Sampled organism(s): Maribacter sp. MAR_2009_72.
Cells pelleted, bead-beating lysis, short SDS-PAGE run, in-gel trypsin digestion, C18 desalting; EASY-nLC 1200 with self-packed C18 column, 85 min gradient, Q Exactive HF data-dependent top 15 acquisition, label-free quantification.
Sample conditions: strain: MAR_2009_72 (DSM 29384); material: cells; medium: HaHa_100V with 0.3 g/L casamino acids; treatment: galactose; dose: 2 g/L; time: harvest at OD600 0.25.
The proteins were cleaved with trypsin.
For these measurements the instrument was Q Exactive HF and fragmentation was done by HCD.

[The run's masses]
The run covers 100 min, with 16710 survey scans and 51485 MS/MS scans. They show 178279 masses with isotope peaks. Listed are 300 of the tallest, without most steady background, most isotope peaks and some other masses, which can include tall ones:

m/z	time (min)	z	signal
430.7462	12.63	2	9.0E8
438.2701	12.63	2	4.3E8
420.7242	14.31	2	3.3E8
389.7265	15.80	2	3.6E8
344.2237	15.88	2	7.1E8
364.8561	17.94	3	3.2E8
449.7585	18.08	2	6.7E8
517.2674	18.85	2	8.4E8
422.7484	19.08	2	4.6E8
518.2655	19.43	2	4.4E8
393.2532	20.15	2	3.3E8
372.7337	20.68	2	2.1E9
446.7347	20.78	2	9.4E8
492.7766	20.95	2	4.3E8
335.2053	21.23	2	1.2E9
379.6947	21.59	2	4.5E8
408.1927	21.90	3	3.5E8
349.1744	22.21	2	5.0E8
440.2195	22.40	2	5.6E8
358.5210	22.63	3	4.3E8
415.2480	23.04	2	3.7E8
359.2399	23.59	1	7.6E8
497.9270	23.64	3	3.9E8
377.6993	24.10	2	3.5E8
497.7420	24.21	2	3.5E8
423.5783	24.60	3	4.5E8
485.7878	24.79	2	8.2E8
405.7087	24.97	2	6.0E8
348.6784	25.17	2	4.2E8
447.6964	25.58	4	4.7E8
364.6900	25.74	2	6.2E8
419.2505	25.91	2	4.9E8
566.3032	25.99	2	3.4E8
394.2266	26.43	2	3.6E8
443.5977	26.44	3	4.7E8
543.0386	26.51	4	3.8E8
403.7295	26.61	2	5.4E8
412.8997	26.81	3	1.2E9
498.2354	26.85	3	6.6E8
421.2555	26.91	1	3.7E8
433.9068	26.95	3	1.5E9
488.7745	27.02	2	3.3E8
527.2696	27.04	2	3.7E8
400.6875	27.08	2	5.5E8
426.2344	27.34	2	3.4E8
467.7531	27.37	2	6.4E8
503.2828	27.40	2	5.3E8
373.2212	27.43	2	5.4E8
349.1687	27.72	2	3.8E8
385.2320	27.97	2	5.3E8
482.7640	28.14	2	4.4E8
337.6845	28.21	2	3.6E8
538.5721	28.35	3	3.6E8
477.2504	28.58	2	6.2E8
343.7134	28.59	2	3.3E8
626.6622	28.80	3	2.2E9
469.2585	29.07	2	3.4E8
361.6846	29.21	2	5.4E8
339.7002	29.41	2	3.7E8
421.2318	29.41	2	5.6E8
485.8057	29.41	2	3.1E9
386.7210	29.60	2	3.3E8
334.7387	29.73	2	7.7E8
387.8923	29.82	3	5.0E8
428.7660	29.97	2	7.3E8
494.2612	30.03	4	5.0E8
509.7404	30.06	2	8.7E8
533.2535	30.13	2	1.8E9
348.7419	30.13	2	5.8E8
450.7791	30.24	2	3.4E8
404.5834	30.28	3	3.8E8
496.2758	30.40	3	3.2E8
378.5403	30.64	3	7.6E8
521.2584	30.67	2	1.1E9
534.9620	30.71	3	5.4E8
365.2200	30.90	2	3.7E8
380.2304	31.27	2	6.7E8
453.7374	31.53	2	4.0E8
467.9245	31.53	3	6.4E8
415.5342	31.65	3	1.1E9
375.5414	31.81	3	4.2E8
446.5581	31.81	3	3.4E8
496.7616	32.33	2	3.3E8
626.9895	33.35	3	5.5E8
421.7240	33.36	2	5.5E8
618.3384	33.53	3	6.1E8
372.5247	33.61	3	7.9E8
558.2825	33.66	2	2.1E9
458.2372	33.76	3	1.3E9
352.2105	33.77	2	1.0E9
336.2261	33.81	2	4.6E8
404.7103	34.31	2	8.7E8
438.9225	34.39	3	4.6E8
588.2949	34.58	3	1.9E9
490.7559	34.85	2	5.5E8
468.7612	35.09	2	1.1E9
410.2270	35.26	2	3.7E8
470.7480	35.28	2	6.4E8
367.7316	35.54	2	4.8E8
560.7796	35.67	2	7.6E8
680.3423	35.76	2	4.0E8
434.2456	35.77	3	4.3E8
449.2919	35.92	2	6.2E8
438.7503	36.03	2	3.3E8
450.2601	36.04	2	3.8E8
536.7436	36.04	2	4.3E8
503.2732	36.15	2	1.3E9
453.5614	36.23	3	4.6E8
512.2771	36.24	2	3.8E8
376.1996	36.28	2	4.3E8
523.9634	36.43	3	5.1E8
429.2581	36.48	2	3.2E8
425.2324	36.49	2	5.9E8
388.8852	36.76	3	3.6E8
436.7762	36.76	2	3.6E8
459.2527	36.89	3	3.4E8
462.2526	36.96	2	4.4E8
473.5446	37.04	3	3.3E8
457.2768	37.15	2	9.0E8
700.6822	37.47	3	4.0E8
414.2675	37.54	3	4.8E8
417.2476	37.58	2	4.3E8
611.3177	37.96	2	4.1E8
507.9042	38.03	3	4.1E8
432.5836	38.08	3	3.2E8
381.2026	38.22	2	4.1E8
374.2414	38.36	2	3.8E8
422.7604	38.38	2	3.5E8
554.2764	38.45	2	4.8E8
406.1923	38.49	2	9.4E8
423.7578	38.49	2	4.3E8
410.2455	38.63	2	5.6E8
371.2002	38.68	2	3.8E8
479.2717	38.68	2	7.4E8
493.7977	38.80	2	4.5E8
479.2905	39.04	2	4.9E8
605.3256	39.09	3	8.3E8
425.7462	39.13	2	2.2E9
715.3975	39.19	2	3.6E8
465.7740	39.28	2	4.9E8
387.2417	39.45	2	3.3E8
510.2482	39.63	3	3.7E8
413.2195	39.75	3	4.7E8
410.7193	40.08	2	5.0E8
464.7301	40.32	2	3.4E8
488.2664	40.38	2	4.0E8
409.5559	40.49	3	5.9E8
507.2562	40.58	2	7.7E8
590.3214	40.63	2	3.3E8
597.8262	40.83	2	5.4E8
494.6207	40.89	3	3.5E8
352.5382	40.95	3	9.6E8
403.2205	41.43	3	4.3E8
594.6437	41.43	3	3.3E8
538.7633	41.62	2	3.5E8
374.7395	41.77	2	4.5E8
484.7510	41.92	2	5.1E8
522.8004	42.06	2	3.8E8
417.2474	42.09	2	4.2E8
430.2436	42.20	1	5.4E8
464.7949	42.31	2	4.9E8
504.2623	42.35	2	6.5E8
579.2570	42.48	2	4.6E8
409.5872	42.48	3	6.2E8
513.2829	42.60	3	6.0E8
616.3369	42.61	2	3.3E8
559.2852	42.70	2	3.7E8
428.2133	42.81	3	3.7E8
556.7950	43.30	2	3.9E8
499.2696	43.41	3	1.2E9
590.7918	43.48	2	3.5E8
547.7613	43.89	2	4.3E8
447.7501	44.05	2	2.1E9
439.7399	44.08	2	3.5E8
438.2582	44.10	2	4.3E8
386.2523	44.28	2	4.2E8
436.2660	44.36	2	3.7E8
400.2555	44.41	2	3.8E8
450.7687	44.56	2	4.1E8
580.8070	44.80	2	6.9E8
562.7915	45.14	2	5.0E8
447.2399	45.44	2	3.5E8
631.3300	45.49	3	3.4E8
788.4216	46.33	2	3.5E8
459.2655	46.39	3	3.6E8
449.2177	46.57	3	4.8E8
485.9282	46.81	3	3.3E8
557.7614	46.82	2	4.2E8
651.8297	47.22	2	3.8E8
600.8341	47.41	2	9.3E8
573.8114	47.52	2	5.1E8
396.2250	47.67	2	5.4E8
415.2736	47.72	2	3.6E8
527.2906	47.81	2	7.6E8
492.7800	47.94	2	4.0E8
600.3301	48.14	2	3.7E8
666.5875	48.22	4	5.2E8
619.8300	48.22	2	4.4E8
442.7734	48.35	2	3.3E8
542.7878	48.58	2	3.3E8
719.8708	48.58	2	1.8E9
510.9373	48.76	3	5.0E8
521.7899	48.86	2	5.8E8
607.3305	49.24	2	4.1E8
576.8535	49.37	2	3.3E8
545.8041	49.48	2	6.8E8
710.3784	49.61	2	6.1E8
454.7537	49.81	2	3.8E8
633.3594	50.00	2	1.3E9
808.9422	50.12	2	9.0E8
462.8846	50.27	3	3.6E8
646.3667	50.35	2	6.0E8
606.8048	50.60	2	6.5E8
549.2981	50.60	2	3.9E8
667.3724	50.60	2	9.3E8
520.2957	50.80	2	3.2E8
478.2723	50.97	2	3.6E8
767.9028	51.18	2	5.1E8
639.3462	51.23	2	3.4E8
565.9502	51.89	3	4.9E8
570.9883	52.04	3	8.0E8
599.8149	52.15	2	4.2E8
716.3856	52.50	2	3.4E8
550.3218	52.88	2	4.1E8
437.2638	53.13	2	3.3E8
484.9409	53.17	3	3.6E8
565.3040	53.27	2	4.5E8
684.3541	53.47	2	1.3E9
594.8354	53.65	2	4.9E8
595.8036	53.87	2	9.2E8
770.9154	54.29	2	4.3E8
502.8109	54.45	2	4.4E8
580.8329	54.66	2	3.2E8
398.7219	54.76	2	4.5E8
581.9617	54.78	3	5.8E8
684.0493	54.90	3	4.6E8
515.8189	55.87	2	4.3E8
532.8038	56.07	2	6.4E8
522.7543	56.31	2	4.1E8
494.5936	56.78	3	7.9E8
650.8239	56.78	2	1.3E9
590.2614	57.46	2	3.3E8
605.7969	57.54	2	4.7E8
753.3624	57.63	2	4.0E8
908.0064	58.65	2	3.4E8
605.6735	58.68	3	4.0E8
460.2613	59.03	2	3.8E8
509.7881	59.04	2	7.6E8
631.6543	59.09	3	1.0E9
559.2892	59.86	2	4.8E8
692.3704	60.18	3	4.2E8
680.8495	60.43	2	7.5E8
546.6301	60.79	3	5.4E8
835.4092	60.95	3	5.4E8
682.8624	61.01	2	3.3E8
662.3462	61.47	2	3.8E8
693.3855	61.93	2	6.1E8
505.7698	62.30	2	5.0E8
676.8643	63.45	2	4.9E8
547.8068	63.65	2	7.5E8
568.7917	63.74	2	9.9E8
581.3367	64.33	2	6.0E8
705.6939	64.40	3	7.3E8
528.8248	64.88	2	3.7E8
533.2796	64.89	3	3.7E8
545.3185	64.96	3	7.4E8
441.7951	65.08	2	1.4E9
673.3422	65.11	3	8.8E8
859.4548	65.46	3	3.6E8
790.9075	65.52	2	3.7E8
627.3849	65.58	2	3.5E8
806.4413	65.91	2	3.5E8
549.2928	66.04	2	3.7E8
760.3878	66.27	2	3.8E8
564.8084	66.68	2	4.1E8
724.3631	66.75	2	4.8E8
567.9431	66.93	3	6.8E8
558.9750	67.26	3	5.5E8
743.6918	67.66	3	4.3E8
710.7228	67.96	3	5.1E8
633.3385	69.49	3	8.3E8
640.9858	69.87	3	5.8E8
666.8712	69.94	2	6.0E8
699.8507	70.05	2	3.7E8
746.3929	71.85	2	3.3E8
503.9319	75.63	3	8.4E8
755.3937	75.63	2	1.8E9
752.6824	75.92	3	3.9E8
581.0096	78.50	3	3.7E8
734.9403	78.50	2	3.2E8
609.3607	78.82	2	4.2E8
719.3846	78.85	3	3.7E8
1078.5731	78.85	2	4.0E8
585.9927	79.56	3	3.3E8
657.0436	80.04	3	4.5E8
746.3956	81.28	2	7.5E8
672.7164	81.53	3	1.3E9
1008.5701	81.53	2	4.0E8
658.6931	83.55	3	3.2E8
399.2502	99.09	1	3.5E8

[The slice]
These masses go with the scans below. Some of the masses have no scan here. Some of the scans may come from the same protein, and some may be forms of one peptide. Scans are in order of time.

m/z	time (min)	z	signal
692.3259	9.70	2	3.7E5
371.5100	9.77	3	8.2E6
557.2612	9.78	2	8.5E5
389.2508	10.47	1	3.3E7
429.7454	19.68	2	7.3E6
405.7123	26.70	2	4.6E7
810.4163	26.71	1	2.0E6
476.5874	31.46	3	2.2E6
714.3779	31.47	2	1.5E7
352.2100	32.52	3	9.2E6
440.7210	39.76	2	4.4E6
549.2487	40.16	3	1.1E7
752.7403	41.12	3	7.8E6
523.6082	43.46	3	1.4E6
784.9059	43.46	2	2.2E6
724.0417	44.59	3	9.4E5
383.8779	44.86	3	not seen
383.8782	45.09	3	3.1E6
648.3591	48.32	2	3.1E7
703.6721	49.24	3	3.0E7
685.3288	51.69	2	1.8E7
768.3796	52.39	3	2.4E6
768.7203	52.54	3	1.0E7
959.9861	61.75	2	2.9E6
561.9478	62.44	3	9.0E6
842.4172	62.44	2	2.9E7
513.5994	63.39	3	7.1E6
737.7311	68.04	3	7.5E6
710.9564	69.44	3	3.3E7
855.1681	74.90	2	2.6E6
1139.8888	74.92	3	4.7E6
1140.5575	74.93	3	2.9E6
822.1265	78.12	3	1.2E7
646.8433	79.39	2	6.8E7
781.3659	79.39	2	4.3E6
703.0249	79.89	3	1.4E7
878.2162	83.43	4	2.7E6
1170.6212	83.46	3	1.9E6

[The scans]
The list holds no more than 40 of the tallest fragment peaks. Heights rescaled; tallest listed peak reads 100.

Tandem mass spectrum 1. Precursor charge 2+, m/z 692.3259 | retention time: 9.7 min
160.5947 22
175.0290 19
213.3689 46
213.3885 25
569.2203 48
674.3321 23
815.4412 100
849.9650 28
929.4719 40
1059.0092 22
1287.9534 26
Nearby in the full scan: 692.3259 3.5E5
Suggested sequence: MEGHNPGGSVKDR
Probability correct: 60%
Runners-up: something else 40%
From: Cysteine synthase (SAMN05192545_1497, A0ABY0UE64, Maribacter dokdonensis), if the peptide is right
Labelled peaks: b5 = 569.22 | y8 = 815.44 | y9 = 929.47

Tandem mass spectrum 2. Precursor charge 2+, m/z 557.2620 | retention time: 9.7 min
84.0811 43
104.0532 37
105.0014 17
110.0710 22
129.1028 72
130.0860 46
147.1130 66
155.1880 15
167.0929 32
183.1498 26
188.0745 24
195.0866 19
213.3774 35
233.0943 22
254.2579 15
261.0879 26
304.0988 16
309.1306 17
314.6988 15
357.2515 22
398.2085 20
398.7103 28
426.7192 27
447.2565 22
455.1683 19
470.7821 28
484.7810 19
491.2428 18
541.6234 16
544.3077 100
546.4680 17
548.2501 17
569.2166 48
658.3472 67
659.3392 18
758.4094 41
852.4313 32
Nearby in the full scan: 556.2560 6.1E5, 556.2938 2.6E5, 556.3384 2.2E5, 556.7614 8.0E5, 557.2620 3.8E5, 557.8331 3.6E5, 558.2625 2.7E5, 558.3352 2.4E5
Suggested sequence: MEGHNPGGSVK with an M+1 precursor
Probability correct: 99%
Runners-up: -
From: Cysteine synthase (SAMN05192545_1497, A0ABY0UE64, Maribacter dokdonensis)
Labelled peaks: K-NH3 immonium = 84.08 | M immonium = 104.05 | H immonium = 110.07 | y1-H2O = 129.10 | y1-NH3 = 130.09 | y1 = 147.11 | internal GH-CO = 167.09 | internal GH = 195.09 | a2 = 233.09 | b2 = 261.09 | internal GHN = 309.13 | y8++ = 398.21 | y8++ 13C = 398.71 | y9++ = 426.72 | y5 = 447.26 | b4 = 455.17 | y10++ = 491.24 | y6 = 544.31 | precursor-NH3++ = 548.25 | b5 = 569.22 | y7 = 658.35 | y9 = 852.43

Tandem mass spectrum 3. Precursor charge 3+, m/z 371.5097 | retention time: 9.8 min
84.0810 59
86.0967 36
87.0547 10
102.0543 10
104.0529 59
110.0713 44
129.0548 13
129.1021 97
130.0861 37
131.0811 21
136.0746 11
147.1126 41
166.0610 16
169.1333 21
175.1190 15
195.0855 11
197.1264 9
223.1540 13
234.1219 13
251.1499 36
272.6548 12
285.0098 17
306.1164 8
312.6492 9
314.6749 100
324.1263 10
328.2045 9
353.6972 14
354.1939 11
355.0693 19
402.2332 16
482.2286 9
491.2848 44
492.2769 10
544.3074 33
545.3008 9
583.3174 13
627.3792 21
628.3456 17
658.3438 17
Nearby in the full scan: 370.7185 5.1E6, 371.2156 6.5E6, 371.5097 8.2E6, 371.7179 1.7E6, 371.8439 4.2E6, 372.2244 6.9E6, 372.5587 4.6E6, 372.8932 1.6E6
Suggested sequence: MEGHNPGGSVK
Probability correct: 75%
Runners-up: something else 25%
From: Cysteine synthase (SAMN05192545_1497, A0ABY0UE64, Maribacter dokdonensis), if the peptide is right
Labelled peaks: K-NH3 immonium = 84.08 | N immonium = 87.05 | E immonium = 102.05 | M immonium = 104.05 | H immonium = 110.07 | y1-H2O = 129.10 | y1-NH3 = 130.09 | y1 = 147.11 | y6++ = 272.65 | y10-H2O++ = 482.23 | y6 = 544.31 | y7 = 658.34

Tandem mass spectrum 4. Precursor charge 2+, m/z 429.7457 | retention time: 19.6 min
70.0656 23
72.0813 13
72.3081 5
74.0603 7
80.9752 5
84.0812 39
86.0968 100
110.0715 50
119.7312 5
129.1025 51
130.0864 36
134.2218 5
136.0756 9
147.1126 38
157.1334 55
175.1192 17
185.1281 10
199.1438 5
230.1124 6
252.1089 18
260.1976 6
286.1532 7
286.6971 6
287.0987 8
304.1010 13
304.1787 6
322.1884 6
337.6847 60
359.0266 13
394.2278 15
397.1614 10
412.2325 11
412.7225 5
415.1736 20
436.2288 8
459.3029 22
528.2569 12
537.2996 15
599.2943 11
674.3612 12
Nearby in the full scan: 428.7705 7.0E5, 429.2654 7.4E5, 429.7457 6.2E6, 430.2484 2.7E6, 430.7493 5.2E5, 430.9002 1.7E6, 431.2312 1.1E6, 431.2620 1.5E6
Suggested sequence: ALHNYLK
Probability correct: 99%
Runners-up: -
From: Oxygen tolerance (SAMN05192545_3604, A0ABY0UYM5, Maribacter dokdonensis)
Labelled peaks: K-NH3 immonium = 84.08 | L/I immonium = 86.10 | H immonium = 110.07 | y1-H2O = 129.10 | y1-NH3 = 130.09 | Y immonium = 136.08 | y1 = 147.11 | a2 = 157.13 | b2 = 185.13 | internal HN = 252.11 | y2 = 260.20 | b3-H2O = 304.18 | b3 = 322.19 | y5++ = 337.68 | y6++ = 394.23 | internal HNY = 415.17 | b4 = 436.23 | internal LHNY = 528.26 | y4 = 537.30 | b5 = 599.29 | y5 = 674.36

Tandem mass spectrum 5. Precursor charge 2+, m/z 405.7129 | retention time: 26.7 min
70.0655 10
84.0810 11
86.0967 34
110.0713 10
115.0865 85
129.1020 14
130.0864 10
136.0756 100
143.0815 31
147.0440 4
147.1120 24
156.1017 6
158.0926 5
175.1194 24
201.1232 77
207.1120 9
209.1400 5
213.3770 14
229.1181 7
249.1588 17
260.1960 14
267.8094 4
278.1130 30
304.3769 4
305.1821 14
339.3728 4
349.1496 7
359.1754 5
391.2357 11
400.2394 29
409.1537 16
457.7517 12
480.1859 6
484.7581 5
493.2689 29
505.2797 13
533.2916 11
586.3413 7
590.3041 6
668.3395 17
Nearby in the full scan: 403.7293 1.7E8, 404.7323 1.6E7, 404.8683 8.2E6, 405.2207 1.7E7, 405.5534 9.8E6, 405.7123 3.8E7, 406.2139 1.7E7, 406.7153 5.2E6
Suggested sequence: AAYNMIK
Probability correct: 99%
Runners-up: -
From: Cysteine synthase (SAMN05192545_1497, A0ABY0UE64, Maribacter dokdonensis)
Labelled peaks: K-NH3 immonium = 84.08 | L/I immonium = 86.10 | a2 = 115.09 | y1-H2O = 129.10 | y1-NH3 = 130.09 | Y immonium = 136.08 | b2 = 143.08 | y1 = 147.11 | y2 = 260.20 | internal YN = 278.11 | internal AYN = 349.15 | internal NMI = 359.18 | y3 = 391.24 | internal YNM = 409.15 | internal AYNM = 480.19 | y4 = 505.28 | y5 = 668.34

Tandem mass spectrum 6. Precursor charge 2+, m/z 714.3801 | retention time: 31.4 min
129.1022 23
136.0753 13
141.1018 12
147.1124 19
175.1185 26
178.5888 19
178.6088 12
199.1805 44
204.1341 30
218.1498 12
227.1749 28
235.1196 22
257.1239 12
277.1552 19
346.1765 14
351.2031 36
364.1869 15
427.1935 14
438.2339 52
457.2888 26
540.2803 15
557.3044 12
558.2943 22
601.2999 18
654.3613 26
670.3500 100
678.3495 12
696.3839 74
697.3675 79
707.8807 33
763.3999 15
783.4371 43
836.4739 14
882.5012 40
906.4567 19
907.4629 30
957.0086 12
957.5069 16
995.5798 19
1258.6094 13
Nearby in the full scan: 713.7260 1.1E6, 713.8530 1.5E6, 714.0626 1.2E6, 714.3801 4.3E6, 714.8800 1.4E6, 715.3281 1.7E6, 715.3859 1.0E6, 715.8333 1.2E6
Suggested sequence: SSGNSLVIPSNQPK
Probability correct: 90%
Runners-up: -
Labelled peaks: y1-H2O = 129.10 | y1 = 147.11 | internal PSNQ = 427.19 | y6 = 670.35 | y7 = 783.44 | y8 = 882.50 | y9 = 995.58

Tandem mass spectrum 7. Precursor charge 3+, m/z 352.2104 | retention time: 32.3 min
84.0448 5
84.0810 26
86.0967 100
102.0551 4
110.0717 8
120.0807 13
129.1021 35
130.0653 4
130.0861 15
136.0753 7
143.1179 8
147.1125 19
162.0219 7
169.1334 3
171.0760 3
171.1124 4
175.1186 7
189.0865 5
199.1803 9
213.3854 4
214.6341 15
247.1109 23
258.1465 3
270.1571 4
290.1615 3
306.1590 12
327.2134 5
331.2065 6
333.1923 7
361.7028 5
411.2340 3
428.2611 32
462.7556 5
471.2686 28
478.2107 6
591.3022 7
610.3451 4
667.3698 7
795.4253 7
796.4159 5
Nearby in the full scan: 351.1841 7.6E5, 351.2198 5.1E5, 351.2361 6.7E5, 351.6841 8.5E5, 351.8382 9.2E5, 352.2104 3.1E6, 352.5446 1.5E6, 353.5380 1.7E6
Suggested sequence: LGIRPWGQK
Probability correct: 70%
Runners-up: something else 30%
Labelled peaks: Q-NH3 immonium = 84.04 | K-NH3 immonium = 84.08 | L/I immonium = 86.10 | y1-H2O = 129.10 | y1-NH3 = 130.09 | a2 = 143.12 | y1 = 147.11 | b2 = 171.11 | y2-NH3 = 258.15 | internal GIR = 327.21 | y8-NH3++ = 462.76 | y8++ = 471.27

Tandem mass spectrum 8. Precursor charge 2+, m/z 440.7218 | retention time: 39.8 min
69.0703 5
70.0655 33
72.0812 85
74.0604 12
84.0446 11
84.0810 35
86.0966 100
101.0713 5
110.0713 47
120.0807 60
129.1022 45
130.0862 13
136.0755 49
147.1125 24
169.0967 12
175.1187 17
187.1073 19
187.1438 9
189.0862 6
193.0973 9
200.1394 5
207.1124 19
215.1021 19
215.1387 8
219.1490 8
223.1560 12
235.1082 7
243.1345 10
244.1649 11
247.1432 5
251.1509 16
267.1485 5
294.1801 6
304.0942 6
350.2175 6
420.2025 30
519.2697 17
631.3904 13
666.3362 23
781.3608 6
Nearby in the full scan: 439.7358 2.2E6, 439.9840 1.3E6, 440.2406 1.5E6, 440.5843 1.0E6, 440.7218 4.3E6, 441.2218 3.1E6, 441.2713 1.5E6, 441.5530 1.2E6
Suggested sequence: VDFVMNR
Probability correct: 99%
Runners-up: -
From: Oxygen tolerance (SAMN05192545_3604, A0ABY0UYM5, Maribacter dokdonensis)
Labelled peaks: V immonium = 72.08 | F immonium = 120.08 | y1 = 175.12 | a2 = 187.11 | b2 = 215.10 | y3 = 420.20 | y4 = 519.27 | y5 = 666.34 | y6 = 781.36

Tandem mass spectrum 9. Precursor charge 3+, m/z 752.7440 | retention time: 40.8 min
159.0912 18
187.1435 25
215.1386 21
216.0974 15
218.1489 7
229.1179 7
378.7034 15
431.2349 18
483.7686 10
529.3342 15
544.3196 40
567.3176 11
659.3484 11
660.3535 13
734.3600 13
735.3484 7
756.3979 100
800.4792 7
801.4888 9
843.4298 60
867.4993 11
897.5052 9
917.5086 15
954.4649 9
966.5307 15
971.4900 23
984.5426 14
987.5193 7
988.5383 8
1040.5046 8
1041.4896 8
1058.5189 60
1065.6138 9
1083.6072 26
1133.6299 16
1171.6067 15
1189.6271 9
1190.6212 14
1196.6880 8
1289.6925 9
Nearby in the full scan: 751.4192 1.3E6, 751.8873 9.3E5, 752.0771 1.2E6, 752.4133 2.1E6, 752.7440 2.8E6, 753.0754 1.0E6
Suggested sequence: VKQINASGVSVISQSPDIANAR with an M+2 precursor
Probability correct: 90%
Runners-up: -
Labelled peaks: internal SQ = 216.10 | internal DI = 229.12 | y7++ = 378.70 | y4 = 431.23 | b10-H2O++ = 483.77 | y5 = 544.32 | y6 = 659.35 | y6 13C = 660.35 | y7 = 756.40 | y8 = 843.43 | b9 = 897.51 | y9-NH3 = 954.46 | b10-H2O = 966.53 | y9 = 971.49 | b10 = 984.54 | y10-H2O = 1040.50 | y10-NH3 = 1041.49 | y10 = 1058.52 | b11-H2O = 1065.61 | b11 = 1083.61 | y11 = 1171.61 | b12 = 1196.69

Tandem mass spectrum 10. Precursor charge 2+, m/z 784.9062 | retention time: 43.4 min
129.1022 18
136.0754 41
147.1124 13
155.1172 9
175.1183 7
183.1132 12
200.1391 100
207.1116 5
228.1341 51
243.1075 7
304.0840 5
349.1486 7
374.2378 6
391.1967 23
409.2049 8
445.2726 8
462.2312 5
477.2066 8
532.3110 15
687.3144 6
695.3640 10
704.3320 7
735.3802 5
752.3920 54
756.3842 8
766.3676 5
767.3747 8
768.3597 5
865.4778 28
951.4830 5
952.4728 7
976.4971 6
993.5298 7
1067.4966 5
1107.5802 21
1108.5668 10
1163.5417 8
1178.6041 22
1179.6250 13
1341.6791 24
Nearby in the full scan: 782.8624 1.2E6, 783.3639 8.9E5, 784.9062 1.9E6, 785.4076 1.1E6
Suggested sequence: NIYANQIGYSANLK
Probability correct: 99%
Runners-up: -
Labelled peaks: y1-H2O = 129.10 | Y immonium = 136.08 | y1 = 147.11 | a2 = 200.14 | b2 = 228.13 | internal NQ = 243.11 | internal YAN = 349.15 | y3 = 374.24 | b3 = 391.20 | y4 = 445.27 | b4 = 462.23 | internal YANQ = 477.21 | y5 = 532.31 | b6-NH3 = 687.31 | y6 = 695.36 | b6 = 704.33 | y7-NH3 = 735.38 | y7 = 752.39 | y8 = 865.48 | y9-NH3 = 976.50 | y9 = 993.53 | y10 = 1107.58 | y11 = 1178.60 | y12 = 1341.68

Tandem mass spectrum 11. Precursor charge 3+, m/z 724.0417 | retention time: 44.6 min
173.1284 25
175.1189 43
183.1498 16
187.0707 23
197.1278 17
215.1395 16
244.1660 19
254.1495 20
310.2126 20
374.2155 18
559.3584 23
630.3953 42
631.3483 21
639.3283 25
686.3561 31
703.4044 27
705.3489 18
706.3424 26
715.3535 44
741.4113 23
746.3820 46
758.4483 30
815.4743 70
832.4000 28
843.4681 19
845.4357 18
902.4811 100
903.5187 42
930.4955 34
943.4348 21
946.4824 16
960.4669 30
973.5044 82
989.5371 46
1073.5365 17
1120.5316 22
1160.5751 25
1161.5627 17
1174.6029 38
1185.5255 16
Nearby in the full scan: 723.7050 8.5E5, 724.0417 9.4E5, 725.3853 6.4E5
Suggested sequence: LAKEEGIFSGM[Oxidation]SSGGAATVALR with an M+2 precursor
Probability correct: 90%
Runners-up: -
From: a variant or close relative of Cysteine synthase (SAMN05192545_1497, A0ABY0UE64, Maribacter dokdonensis)
Labelled peaks: y1 = 175.12 | y5 = 559.36 | y6 = 630.40 | y15-H2O++ = 705.35 | b7 = 741.41 | y8 = 758.45 | y9 = 815.47 | y11 = 989.54 | b11-H2O = 1161.56

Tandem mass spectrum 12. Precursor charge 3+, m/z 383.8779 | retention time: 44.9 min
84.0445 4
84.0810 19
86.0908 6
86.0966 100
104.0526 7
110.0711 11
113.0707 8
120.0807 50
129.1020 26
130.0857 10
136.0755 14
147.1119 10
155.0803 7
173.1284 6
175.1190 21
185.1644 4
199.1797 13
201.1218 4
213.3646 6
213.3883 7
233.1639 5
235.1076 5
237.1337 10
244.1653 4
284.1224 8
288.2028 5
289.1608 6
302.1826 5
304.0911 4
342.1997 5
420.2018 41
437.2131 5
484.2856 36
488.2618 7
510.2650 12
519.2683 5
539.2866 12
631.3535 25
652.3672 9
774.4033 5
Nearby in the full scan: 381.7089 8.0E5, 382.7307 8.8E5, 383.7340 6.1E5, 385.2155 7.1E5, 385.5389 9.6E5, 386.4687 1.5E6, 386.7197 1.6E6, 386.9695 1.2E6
Compared with scan 8, this peptide measures about 269.18 Da heavier. Shared peaks include that scan's y1, y3 and y4. Moved by the same mass: scan 8's b2 to 484.29 (b4 here).
Suggested sequence: LRVDFVMNR
Probability correct: 99%
Runners-up: -
From: Oxygen tolerance (SAMN05192545_3604, A0ABY0UYM5, Maribacter dokdonensis)
Labelled peaks: L/I immonium = 86.10 | M immonium = 104.05 | F immonium = 120.08 | y1 = 175.12 | y2 = 289.16 | y3 = 420.20 | b4 = 484.29 | y4 = 519.27 | b5 = 631.35

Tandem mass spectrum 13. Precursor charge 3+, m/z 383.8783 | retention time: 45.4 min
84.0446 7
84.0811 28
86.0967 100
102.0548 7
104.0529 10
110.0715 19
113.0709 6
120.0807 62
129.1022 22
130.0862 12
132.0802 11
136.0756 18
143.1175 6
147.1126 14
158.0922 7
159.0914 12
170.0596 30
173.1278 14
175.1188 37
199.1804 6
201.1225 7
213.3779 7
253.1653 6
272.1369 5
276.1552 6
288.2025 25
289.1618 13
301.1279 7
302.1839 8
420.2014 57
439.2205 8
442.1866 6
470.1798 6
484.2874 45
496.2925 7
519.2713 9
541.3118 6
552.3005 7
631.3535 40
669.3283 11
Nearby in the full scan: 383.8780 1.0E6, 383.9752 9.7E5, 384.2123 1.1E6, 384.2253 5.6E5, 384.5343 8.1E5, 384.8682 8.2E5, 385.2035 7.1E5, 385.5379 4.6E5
The same precursor as scan 12. The peaks in common include scan 12's b4, b5, y1, y2, y3 and y4.
Suggested sequence: LRVDFVMNR
Probability correct: 99%
Runners-up: -
From: Oxygen tolerance (SAMN05192545_3604, A0ABY0UYM5, Maribacter dokdonensis)
Labelled peaks: L/I immonium = 86.10 | M immonium = 104.05 | F immonium = 120.08 | y1-NH3 = 158.09 | y1 = 175.12 | b2-NH3 = 253.17 | y2-NH3 = 272.14 | y2 = 289.16 | y3 = 420.20 | b4 = 484.29 | y4 = 519.27 | b5 = 631.35

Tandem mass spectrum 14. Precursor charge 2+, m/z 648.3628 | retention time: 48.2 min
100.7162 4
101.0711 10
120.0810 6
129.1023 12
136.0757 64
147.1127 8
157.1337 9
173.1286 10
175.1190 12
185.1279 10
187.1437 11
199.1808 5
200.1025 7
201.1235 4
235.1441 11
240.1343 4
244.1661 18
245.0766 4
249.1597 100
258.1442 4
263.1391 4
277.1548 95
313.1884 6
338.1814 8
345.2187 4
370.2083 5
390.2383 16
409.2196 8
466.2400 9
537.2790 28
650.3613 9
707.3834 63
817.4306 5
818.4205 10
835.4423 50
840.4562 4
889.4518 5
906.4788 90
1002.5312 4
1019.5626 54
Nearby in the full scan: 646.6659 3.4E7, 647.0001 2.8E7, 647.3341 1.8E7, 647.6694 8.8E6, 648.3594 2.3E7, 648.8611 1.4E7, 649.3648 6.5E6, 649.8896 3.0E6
Suggested sequence: YLIAQGIAQYR
Probability correct: 90%
Runners-up: -
Labelled peaks: Q immonium = 101.07 | Y immonium = 136.08 | internal IA-CO = 157.13 | y1 = 175.12 | internal IA = 185.13 | internal AQ = 200.10 | a2 = 249.16 | b2 = 277.15 | internal IAQ = 313.19 | y2 = 338.18 | internal IAQG = 370.21 | b3 = 390.24 | y3 = 466.24 | y4 = 537.28 | y5 = 650.36 | y6 = 707.38 | y7-NH3 = 818.42 | y7 = 835.44 | y8-NH3 = 889.45 | y8 = 906.48 | y9-NH3 = 1002.53 | y9 = 1019.56

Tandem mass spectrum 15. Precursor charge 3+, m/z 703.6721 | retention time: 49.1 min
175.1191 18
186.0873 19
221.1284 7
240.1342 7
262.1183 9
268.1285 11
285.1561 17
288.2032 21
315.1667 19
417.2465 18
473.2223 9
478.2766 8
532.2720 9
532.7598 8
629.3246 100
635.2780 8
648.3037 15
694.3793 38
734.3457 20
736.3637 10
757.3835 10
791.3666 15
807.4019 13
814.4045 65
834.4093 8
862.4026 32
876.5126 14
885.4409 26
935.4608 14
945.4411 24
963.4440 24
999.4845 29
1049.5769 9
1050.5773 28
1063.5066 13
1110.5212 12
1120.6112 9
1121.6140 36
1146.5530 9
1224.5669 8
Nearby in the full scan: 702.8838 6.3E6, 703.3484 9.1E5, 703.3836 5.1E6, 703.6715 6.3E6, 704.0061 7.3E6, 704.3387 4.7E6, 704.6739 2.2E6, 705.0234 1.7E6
Suggested sequence: unassigned

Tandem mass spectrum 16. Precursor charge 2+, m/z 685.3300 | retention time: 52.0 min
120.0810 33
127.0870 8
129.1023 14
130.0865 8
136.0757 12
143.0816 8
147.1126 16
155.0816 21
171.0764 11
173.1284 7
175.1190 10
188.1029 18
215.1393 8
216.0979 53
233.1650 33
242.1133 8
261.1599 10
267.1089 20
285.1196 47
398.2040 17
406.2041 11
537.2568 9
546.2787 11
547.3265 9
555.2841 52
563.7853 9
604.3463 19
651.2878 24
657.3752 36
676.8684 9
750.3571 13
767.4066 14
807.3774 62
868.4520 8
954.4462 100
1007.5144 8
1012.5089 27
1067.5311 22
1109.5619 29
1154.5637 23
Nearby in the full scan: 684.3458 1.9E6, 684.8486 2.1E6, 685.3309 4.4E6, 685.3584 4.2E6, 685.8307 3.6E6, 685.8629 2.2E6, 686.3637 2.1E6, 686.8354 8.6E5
Suggested sequence: NTSIFGVNMGSSR
Probability correct: 99%
Runners-up: -
Labelled peaks: F immonium = 120.08 | y1 = 175.12 | a2 = 188.10 | b2 = 216.10 | internal IF-CO = 233.17 | internal IF = 261.16 | b3-H2O = 285.12 | b4-H2O = 398.20 | y4 = 406.20 | y6 = 651.29 | y7 = 750.36 | y8 = 807.38 | y9 = 954.45 | y10 = 1067.53 | y11 = 1154.56

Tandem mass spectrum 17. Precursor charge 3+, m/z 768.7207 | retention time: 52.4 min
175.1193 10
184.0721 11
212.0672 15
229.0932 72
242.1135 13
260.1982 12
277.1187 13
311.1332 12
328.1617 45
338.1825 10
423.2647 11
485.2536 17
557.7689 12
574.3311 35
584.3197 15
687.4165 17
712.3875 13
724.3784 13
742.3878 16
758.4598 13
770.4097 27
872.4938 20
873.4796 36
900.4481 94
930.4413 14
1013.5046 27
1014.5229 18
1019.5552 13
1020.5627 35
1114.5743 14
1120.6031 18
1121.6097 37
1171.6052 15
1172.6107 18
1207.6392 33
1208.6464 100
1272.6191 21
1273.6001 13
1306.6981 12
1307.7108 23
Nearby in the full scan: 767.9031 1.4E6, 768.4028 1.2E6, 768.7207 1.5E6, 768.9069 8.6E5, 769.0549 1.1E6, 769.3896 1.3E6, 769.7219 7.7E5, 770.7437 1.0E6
Suggested sequence: VTHFVSAMGTTGTIMGTSTYLK with an M+1 precursor
Probability correct: 99%
Runners-up: -
From: a variant or close relative of Cysteine synthase (SAMN05192545_1497, A0ABY0UE64, Maribacter dokdonensis)
Labelled peaks: y2 = 260.20 | b3 = 338.18 | y3 = 423.26 | b4 = 485.25 | b11-H2O++ = 557.77 | b5 = 584.32 | y6 = 712.39 | b7-H2O = 724.38 | b7 = 742.39 | y8 = 900.45 | b9 = 930.44 | y10 = 1114.57 | y11 = 1171.61 | y11 13C = 1172.61 | b13-H2O = 1272.62

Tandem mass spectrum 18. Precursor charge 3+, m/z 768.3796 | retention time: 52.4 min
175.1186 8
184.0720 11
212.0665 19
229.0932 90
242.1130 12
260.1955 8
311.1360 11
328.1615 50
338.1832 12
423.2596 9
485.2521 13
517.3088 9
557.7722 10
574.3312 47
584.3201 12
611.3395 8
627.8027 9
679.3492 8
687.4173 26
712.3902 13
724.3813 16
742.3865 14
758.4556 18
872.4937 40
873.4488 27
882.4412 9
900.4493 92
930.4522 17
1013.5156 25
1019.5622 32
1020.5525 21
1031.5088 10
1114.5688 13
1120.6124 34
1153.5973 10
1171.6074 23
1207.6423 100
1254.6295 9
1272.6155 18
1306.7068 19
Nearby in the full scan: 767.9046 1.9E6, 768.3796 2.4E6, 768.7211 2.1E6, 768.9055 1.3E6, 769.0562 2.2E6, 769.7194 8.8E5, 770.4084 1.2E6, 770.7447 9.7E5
Suggested sequence: VTHFVSAMGTTGTIMGTSTYLK
Probability correct: 90%
Runners-up: -
From: a variant or close relative of Cysteine synthase (SAMN05192545_1497, A0ABY0UE64, Maribacter dokdonensis)
Labelled peaks: y2 = 260.20 | b3 = 338.18 | y3 = 423.26 | b4 = 485.25 | b11-H2O++ = 557.77 | b5 = 584.32 | y5 = 611.34 | y6 = 712.39 | b7-H2O = 724.38 | b7 = 742.39 | y8-H2O = 882.44 | y8 = 900.45 | b9 = 930.45 | b10 = 1031.51 | y10 = 1114.57 | y11-H2O = 1153.60 | y11 = 1171.61 | y12-H2O = 1254.63 | b13-H2O = 1272.62
Probably co-isolated: NNVSTFNAIGGALTR (2+, m/z 767.90): y1 = 175.12 | b2 = 229.09 | b3 = 328.16 | y5 = 517.31 | y6 = 574.33 | y7 = 687.42 | y8 = 758.46 | y9 = 872.49 | y10 = 1019.56 | y11 = 1120.61 | y12 = 1207.64 | y13 = 1306.71

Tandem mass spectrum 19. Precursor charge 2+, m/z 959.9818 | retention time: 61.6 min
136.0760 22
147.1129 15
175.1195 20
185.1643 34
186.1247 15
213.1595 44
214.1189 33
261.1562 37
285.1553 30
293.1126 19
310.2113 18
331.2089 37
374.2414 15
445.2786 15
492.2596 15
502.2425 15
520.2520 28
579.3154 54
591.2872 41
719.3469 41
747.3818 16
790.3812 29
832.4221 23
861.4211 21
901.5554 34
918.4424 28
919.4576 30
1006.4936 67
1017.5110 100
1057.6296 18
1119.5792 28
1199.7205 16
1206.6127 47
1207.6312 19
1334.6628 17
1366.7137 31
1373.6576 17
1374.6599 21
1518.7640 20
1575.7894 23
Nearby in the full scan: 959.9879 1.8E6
Suggested sequence: VIMGPSQSISSSWIN[Deamidated]GVR
Probability correct: 95%
Runners-up: -
From: Oxygen tolerance (SAMN05192545_3604, A0ABY0UYM5, Maribacter dokdonensis)
Labelled peaks: y1 = 175.12 | a2 = 185.16 | b2 = 213.16 | y3 = 331.21 | y7 = 832.42 | y8 = 919.46 | y9 = 1006.49 | y10 = 1119.58 | y11 = 1206.61 | y12 = 1334.66 | y14 = 1518.76 | y15 = 1575.79

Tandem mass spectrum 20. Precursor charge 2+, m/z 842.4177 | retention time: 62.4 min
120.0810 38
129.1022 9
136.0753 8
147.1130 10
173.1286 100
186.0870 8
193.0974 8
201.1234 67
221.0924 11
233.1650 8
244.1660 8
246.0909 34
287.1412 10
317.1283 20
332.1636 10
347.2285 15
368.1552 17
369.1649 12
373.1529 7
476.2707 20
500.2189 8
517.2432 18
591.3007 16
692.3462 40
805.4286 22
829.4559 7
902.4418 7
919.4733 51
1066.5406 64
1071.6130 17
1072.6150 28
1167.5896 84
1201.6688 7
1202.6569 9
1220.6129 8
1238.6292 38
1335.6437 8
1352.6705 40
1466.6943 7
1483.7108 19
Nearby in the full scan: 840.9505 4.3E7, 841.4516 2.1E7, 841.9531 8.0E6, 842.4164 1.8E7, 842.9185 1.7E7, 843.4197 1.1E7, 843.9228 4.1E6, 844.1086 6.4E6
Suggested sequence: SIMNATFNLTDESLK
Probability correct: 99%
Runners-up: -
Labelled peaks: F immonium = 120.08 | y1-H2O = 129.10 | y1 = 147.11 | a2 = 173.13 | internal NA = 186.09 | b2 = 201.12 | internal MN = 246.09 | internal MNA = 317.13 | b3 = 332.16 | y3 = 347.23 | y4 = 476.27 | b5-NH3 = 500.22 | b5 = 517.24 | y5 = 591.30 | y6 = 692.35 | y7 = 805.43 | y8-NH3 = 902.44 | y8 = 919.47 | y9 = 1066.54 | y10 = 1167.59 | y11-H2O = 1220.61 | y11 = 1238.63 | y12-NH3 = 1335.64 | y12 = 1352.67 | y13-NH3 = 1466.69 | y13 = 1483.71

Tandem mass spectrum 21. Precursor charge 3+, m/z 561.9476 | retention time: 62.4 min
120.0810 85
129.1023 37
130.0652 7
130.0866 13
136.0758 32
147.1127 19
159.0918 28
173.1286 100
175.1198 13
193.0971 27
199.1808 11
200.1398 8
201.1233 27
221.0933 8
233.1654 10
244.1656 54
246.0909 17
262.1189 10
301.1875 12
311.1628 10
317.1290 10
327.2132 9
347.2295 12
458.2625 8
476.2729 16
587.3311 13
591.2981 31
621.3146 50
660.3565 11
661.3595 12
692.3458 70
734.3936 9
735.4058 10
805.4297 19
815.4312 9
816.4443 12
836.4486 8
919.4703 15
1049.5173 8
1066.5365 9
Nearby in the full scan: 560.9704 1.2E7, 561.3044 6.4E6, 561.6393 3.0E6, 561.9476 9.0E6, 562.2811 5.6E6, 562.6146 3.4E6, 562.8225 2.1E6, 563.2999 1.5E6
Same neutral mass as scan 20, at another charge and at about the same time. The peaks in common include scan 20's y1, y3, y4, y5, y6, y7, y8 and y9.
Suggested sequence: SIMNATFNLTDESLK
Probability correct: 99%
Runners-up: -
Labelled peaks: F immonium = 120.08 | y1-H2O = 129.10 | y1-NH3 = 130.09 | y1 = 147.11 | a2 = 173.13 | b2 = 201.12 | internal MN = 246.09 | internal FN = 262.12 | internal MNA = 317.13 | y3 = 347.23 | y4-H2O = 458.26 | y4 = 476.27 | y5 = 591.30 | y6 = 692.35 | y7 = 805.43 | y8 = 919.47 | y9-NH3 = 1049.52 | y9 = 1066.54

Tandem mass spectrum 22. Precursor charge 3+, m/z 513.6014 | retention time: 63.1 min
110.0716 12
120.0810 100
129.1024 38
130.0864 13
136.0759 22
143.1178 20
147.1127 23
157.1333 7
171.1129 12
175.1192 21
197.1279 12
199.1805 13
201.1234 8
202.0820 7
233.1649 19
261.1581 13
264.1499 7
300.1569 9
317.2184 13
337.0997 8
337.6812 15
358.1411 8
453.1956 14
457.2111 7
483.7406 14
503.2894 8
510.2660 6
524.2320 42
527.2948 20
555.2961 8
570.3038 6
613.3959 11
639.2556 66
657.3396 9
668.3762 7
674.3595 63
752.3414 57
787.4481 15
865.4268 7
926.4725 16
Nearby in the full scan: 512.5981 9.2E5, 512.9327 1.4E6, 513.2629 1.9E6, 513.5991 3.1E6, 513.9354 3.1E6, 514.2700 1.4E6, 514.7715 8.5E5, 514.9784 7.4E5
Suggested sequence: QSVVASGNQFNFIK
Probability correct: 60%
Runners-up: something else 40%
From: Oxygen tolerance (SAMN05192545_3604, A0ABY0UYM5, Maribacter dokdonensis), if the peptide is right
Labelled peaks: F immonium = 120.08 | y1-H2O = 129.10 | y1-NH3 = 130.09 | y1 = 147.11 | y4++ = 261.16 | y5 = 668.38

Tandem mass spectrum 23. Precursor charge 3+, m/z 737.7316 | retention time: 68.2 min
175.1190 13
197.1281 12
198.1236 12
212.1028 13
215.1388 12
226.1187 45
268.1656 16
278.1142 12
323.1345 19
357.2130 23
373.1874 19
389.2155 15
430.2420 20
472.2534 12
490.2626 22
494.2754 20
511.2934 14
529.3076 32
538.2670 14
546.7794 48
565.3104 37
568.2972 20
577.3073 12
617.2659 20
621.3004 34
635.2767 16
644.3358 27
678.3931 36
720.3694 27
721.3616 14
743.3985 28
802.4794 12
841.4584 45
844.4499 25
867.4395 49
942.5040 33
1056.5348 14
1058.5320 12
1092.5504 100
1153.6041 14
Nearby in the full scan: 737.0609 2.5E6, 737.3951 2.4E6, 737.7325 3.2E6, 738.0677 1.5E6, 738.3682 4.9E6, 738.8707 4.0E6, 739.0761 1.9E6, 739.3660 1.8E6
Suggested sequence: SGKLDIEPLSLDVTVDVPTGR
Probability correct: 90%
Runners-up: -
From: Oxygen tolerance (SAMN05192545_3604, A0ABY0UYM5, Maribacter dokdonensis)
Labelled peaks: y1 = 175.12 | internal KLD = 357.21 | y4 = 430.24 | y5-H2O = 511.29 | y5 = 529.31 | y11-H2O++ = 577.31 | y6 = 644.34 | b7 = 743.40 | y8 = 844.45 | y10 = 1058.53 | y11-H2O = 1153.60

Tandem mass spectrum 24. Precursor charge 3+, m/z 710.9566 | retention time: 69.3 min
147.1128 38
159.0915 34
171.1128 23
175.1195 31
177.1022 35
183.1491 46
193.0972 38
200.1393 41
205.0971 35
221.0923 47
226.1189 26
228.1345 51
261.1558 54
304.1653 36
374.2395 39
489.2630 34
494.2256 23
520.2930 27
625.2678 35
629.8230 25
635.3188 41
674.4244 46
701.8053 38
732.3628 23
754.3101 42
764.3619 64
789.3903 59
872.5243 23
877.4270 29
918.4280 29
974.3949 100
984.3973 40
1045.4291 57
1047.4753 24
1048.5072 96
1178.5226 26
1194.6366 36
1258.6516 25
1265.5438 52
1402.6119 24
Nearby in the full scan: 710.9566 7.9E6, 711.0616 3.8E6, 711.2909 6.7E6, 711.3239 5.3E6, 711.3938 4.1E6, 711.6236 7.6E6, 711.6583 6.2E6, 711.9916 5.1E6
Suggested sequence: YGDDFMHSMEEGGWDLNK
Probability correct: 99%
Runners-up: -
Labelled peaks: y1 = 147.11 | W immonium = 159.09 | a2 = 193.10 | b2 = 221.09 | y2 = 261.16 | y3 = 374.24 | y4 = 489.26 | y12++ = 701.81 | y6 = 732.36 | y7 = 789.39 | y8 = 918.43 | y17++ = 984.40 | y9 = 1047.48 | y10 = 1178.52 | y11 = 1265.54 | y12 = 1402.61
Probably co-isolated: GKLYLVPTPIGNLEDMTLR (3+, m/z 710.73): y1 = 175.12 | y4 = 520.29 | y5 = 635.32 | b6 = 674.42 | y6 = 764.36 | b8 = 872.52 | y9 = 1048.51 | y11 = 1258.65

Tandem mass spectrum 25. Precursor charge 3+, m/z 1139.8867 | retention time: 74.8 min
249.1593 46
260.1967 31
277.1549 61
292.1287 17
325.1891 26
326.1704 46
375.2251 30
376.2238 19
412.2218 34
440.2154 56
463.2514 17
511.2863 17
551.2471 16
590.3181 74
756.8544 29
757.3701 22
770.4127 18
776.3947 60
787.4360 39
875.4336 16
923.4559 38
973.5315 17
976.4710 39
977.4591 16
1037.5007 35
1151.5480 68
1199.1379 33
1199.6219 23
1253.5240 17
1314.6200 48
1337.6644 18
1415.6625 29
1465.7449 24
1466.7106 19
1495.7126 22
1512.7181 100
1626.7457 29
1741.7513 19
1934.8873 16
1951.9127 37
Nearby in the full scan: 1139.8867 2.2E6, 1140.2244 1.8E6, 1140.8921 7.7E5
Suggested sequence: LYVSPNISVSNYQPLDNPTYNNFWSQDIK with an M+1 precursor
Probability correct: 95%
Runners-up: -
From: Oxygen tolerance (SAMN05192545_3604, A0ABY0UYM5, Maribacter dokdonensis)
Labelled peaks: a2 = 249.16 | y2 = 260.20 | b2 = 277.15 | internal YQ = 292.13 | internal PNI = 325.19 | internal PLD = 326.17 | y3 = 375.23 | b3 = 376.22 | internal SPNI = 412.22 | internal PLDN = 440.22 | b4 = 463.25 | internal PNISV = 511.29 | y5 = 590.32 | y12++ = 756.85 | b7-NH3 = 770.41 | y6 = 776.39 | b7 = 787.44 | y7 = 923.46 | b9 = 973.53 | y16++ = 976.47 | y8 = 1037.50 | y9 = 1151.55 | y10 = 1314.62 | b12 = 1337.66 | y11 = 1415.66 | b13 = 1465.74 | y12-NH3 = 1495.71 | y12 = 1512.72 | y13 = 1626.75 | y14 = 1741.75 | y16-NH3 = 1934.89 | y16 = 1951.91

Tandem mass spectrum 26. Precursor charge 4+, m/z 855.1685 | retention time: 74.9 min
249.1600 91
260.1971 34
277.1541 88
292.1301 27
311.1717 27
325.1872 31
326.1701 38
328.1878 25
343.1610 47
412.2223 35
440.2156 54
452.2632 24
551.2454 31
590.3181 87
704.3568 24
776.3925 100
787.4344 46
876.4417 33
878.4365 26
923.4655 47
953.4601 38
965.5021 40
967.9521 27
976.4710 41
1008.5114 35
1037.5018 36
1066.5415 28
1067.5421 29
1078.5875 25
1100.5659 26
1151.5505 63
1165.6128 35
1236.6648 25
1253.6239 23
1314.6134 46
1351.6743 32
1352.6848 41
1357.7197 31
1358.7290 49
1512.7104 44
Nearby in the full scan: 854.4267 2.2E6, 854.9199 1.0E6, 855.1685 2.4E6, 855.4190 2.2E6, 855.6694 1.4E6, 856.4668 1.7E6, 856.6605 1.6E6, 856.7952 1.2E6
Suggested sequence: LYVSPNISVSNYQPLDNPTYNNFWSQDIK with an M+1 precursor
Probability correct: 85%
Runners-up: something else 15%
From: Oxygen tolerance (SAMN05192545_3604, A0ABY0UYM5, Maribacter dokdonensis)
Labelled peaks: a2 = 249.16 | y2 = 260.20 | b2 = 277.15 | internal YQ = 292.13 | internal PNI = 325.19 | internal PLD = 326.17 | internal LDN = 343.16 | internal SPNI = 412.22 | internal PLDN = 440.22 | y5 = 590.32 | y6 = 776.39 | b7 = 787.43 | y7 = 923.47 | y16-NH3++ = 967.95 | y16++ = 976.47 | y8 = 1037.50 | y9 = 1151.55 | y10 = 1314.61 | y12 = 1512.71

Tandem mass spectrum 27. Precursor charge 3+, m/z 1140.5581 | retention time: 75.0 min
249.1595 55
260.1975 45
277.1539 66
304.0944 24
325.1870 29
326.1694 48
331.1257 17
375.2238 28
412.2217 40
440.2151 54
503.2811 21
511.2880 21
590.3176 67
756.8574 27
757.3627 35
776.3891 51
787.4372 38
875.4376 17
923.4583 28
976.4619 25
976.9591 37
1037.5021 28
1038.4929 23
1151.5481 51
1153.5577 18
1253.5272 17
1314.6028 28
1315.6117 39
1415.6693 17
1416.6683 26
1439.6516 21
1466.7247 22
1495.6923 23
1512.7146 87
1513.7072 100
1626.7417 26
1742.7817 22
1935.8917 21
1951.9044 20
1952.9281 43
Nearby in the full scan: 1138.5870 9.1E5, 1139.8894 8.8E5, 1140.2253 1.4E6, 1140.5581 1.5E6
Suggested sequence: LYVSPNISVSNYQPLDNPTYNNFWSQDIK with an M+3 precursor
Probability correct: 90%
Runners-up: -
From: Oxygen tolerance (SAMN05192545_3604, A0ABY0UYM5, Maribacter dokdonensis)
Labelled peaks: a2 = 249.16 | y2 = 260.20 | b2 = 277.15 | internal PNI = 325.19 | internal PLD = 326.17 | internal SQD = 331.13 | y3 = 375.22 | internal SPNI = 412.22 | internal PLDN = 440.22 | y4 = 503.28 | internal PNISV = 511.29 | y5 = 590.32 | y12++ = 756.86 | y12++ 13C = 757.36 | y6 = 776.39 | b7 = 787.44 | y7 = 923.46 | y16++ = 976.46 | y16++ 13C = 976.96 | y8 = 1037.50 | y9 = 1151.55 | y10 = 1314.60 | y22++ = 1315.61 | y11 = 1415.67 | y11 13C = 1416.67 | y12-NH3 = 1495.69 | y12 = 1512.71 | y12 13C = 1513.71 | y13 = 1626.74 | y16 = 1951.90

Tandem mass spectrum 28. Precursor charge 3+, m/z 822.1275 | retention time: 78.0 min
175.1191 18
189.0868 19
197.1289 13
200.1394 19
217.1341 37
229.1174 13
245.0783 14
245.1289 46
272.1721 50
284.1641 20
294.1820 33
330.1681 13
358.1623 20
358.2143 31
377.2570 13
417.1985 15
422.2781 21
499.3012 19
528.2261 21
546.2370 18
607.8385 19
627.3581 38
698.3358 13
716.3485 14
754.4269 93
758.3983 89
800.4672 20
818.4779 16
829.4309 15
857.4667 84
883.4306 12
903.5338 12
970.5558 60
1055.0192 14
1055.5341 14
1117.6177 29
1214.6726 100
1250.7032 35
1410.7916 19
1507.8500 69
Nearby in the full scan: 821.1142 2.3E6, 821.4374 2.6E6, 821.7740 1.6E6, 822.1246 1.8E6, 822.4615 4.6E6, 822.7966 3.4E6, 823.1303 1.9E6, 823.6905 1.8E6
Suggested sequence: STIDEIGLKPPVPFLVMQNLPR
Probability correct: 99%
Runners-up: -
Labelled peaks: y1 = 175.12 | b2 = 189.09 | internal PV = 197.13 | internal PF-CO = 217.13 | internal ID = 229.12 | internal DE = 245.08 | internal PF = 245.13 | y2 = 272.17 | b3-H2O = 284.16 | internal PPV = 294.18 | internal TID = 330.17 | internal IDE = 358.16 | internal PFL = 358.21 | b4 = 417.20 | internal KPPV = 422.28 | y4 = 499.30 | b5-H2O = 528.23 | b5 = 546.24 | y10++ = 607.84 | y5 = 627.36 | b7-H2O = 698.34 | b7 = 716.35 | y13++ = 754.43 | y6 = 758.40 | y14++ = 818.48 | b8 = 829.43 | y7 = 857.47 | y16++ = 903.53 | y8 = 970.56 | y9 = 1117.62 | y10 = 1214.67 | b12 = 1250.70 | y12 = 1410.79 | y13 = 1507.85

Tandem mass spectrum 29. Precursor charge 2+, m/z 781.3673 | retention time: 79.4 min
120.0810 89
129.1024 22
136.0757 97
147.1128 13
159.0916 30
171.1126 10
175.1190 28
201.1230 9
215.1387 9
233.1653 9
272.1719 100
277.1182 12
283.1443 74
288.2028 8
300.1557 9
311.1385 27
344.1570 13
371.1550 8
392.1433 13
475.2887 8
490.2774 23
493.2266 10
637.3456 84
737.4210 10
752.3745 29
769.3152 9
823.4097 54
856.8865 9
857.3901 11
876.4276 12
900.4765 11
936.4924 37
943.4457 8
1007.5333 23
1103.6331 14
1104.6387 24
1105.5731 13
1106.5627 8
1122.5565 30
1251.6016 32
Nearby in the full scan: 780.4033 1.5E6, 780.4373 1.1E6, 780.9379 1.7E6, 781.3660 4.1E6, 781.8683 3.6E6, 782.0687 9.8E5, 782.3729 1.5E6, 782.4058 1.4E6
Suggested sequence: YFEDALADFPFAR
Probability correct: 99%
Runners-up: -
Labelled peaks: F immonium = 120.08 | Y immonium = 136.08 | y1 = 175.12 | internal FE = 277.12 | a2 = 283.14 | internal DAL = 300.16 | b2 = 311.14 | internal FED = 392.14 | y4 = 490.28 | y5 = 637.35 | y6 = 752.37 | y7 = 823.41 | y8 = 936.49 | y9 = 1007.53 | y10 = 1122.56 | y11 = 1251.60

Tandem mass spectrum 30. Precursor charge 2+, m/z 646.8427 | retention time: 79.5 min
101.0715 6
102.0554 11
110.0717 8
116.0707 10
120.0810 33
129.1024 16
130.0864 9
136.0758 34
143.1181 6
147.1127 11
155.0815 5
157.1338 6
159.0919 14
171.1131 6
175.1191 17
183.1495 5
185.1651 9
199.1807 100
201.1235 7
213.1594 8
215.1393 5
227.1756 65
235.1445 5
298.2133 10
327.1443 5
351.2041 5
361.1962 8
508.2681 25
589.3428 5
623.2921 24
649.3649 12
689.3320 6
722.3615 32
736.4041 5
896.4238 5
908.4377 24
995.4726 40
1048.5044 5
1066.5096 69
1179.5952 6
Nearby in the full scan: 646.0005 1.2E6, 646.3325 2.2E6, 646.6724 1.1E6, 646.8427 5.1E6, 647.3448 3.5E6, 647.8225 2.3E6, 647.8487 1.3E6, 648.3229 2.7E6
Suggested sequence: LLASWVDFWR
Probability correct: 99%
Runners-up: -
Labelled peaks: F immonium = 120.08 | W immonium = 159.09 | y1 = 175.12 | a2 = 199.18 | b2 = 227.18 | b3 = 298.21 | y2 = 361.20 | y3 = 508.27 | y4 = 623.29 | y5 = 722.36 | y6 = 908.44 | y7 = 995.47 | y8-H2O = 1048.50 | y8 = 1066.51 | y9 = 1179.60

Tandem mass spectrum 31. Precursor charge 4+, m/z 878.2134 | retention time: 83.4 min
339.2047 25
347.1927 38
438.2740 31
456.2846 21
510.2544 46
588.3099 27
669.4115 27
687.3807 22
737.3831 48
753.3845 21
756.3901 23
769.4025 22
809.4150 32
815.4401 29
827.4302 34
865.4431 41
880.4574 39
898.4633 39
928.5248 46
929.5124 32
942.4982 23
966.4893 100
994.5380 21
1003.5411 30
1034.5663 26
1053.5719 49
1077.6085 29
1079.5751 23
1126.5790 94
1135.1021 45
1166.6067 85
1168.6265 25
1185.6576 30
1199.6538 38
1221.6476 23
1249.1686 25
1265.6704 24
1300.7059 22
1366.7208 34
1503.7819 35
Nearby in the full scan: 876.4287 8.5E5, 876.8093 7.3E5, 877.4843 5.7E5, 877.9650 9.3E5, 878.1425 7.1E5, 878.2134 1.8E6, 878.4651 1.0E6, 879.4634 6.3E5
Suggested sequence: LAATVGDQAALDIYTFLLQHTVSITQNLYAEK with an M+2 precursor
Probability correct: 99%
Runners-up: -
Labelled peaks: b4-H2O = 339.20 | y3 = 347.19 | b5-H2O = 438.27 | b5 = 456.28 | y4 = 510.25 | y6 = 737.38 | b8 = 756.39 | b9-H2O = 809.42 | b9 = 827.43 | y7 = 865.44 | b10-H2O = 880.46 | b10 = 898.46 | y16++ = 929.51 | y8 = 966.49 | b11-NH3 = 994.54 | y18++ = 1053.57 | y9 = 1079.58 | b12 = 1126.58 | y19++ = 1135.10 | y10 = 1166.61 | b13-H2O = 1221.65 | y21++ = 1249.17 | y11 = 1265.67 | y12 = 1366.72 | b15 = 1503.78

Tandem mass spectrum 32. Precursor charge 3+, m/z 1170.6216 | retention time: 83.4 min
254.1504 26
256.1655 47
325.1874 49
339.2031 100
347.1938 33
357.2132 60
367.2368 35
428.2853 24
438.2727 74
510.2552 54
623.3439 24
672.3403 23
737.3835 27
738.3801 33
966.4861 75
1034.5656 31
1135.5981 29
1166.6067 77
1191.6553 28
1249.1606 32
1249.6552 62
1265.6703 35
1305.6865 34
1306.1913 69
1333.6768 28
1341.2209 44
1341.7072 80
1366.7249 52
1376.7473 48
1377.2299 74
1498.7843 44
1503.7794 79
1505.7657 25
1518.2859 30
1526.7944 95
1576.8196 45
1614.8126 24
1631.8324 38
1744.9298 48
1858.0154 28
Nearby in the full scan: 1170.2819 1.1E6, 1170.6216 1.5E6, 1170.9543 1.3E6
Suggested sequence: LAATVGDQAALDIYTFLLQHTVSITQNLYAEK with an M+2 precursor
Probability correct: 99%
Runners-up: -
Labelled peaks: b3 = 256.17 | b4-H2O = 339.20 | y3 = 347.19 | b4 = 357.21 | b5-H2O = 438.27 | y4 = 510.26 | y5 = 623.34 | y6 = 737.38 | b8-H2O = 738.38 | y8 = 966.49 | y10 = 1166.61 | y20++ = 1191.66 | y21++ = 1249.16 | y21++ 13C = 1249.66 | y11 = 1265.67 | y22++ = 1305.69 | y22++ 13C = 1306.19 | y23++ = 1341.22 | y12 = 1366.72 | y24++ = 1376.75 | b26-H2O++ = 1377.23 | b15 = 1503.78 | y27-NH3++ = 1518.29 | y27++ = 1526.79 | y14-NH3 = 1614.81 | y14 = 1631.83 | y15 = 1744.93 | y16 = 1858.02

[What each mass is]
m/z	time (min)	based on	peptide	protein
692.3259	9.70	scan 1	MEGHNPGGSVKDR (uncertain)	Cysteine synthase (A0ABY0UE64), if the peptide is right
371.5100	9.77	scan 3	MEGHNPGGSVK (uncertain)	Cysteine synthase (A0ABY0UE64), if the peptide is right
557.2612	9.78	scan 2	MEGHNPGGSVK with an M+1 precursor	Cysteine synthase (A0ABY0UE64)
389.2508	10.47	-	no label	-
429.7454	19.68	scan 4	ALHNYLK	Oxygen tolerance (A0ABY0UYM5)
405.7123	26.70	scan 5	AAYNMIK	Cysteine synthase (A0ABY0UE64)
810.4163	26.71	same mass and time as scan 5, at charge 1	AAYNMIK	Cysteine synthase (A0ABY0UE64)
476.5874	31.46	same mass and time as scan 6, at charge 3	SSGNSLVIPSNQPK	-
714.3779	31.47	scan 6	SSGNSLVIPSNQPK	-
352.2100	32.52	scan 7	LGIRPWGQK (uncertain)	-
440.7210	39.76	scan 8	VDFVMNR	Oxygen tolerance (A0ABY0UYM5)
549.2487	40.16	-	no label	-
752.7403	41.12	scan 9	VKQINASGVSVISQSPDIANAR with an M+2 precursor	-
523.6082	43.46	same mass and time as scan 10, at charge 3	NIYANQIGYSANLK	-
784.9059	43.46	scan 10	NIYANQIGYSANLK	-
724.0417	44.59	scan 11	LAKEEGIFSGM[Oxidation]SSGGAATVALR with an M+2 precursor	a variant or close relative of Cysteine synthase (A0ABY0UE64)
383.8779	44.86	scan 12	LRVDFVMNR	Oxygen tolerance (A0ABY0UYM5)
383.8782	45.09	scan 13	LRVDFVMNR	Oxygen tolerance (A0ABY0UYM5)
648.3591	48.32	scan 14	YLIAQGIAQYR	-
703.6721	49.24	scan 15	no label	-
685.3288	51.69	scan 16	NTSIFGVNMGSSR	-
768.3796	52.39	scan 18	VTHFVSAMGTTGTIMGTSTYLK	a variant or close relative of Cysteine synthase (A0ABY0UE64)
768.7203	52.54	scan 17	VTHFVSAMGTTGTIMGTSTYLK with an M+1 precursor	a variant or close relative of Cysteine synthase (A0ABY0UE64)
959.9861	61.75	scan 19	VIMGPSQSISSSWIN[Deamidated]GVR	Oxygen tolerance (A0ABY0UYM5)
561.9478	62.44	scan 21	SIMNATFNLTDESLK	-
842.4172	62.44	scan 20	SIMNATFNLTDESLK	-
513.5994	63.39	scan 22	QSVVASGNQFNFIK (uncertain)	Oxygen tolerance (A0ABY0UYM5), if the peptide is right
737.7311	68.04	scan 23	SGKLDIEPLSLDVTVDVPTGR	Oxygen tolerance (A0ABY0UYM5)
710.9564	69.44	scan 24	YGDDFMHSMEEGGWDLNK	-
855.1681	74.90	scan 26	LYVSPNISVSNYQPLDNPTYNNFWSQDIK with an M+1 precursor	Oxygen tolerance (A0ABY0UYM5)
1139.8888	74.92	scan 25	LYVSPNISVSNYQPLDNPTYNNFWSQDIK with an M+1 precursor	Oxygen tolerance (A0ABY0UYM5)
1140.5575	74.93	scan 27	LYVSPNISVSNYQPLDNPTYNNFWSQDIK with an M+3 precursor	Oxygen tolerance (A0ABY0UYM5)
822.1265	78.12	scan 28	STIDEIGLKPPVPFLVMQNLPR	-
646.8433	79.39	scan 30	LLASWVDFWR	-
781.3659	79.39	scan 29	YFEDALADFPFAR	-
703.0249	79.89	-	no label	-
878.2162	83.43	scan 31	LAATVGDQAALDIYTFLLQHTVSITQNLYAEK with an M+2 precursor	-
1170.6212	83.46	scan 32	LAATVGDQAALDIYTFLLQHTVSITQNLYAEK with an M+2 precursor	-

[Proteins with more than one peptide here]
- Scans 2, 5, 11, 17 and 18: 4 peptides of Cysteine synthase (SAMN05192545_1497, A0ABY0UE64, Maribacter dokdonensis) or of its close relatives. Scans 1 and 3 may belong here too.
- Scans 4, 8, 12, 13, 19, 23, 25, 26 and 27: 6 peptides of Oxygen tolerance (SAMN05192545_3604, A0ABY0UYM5, Maribacter dokdonensis). These scans cover residues 48-56, 71-88, 173-201, 232-252 and 520-526 of its 596 residues. Scan 22 may belong here too.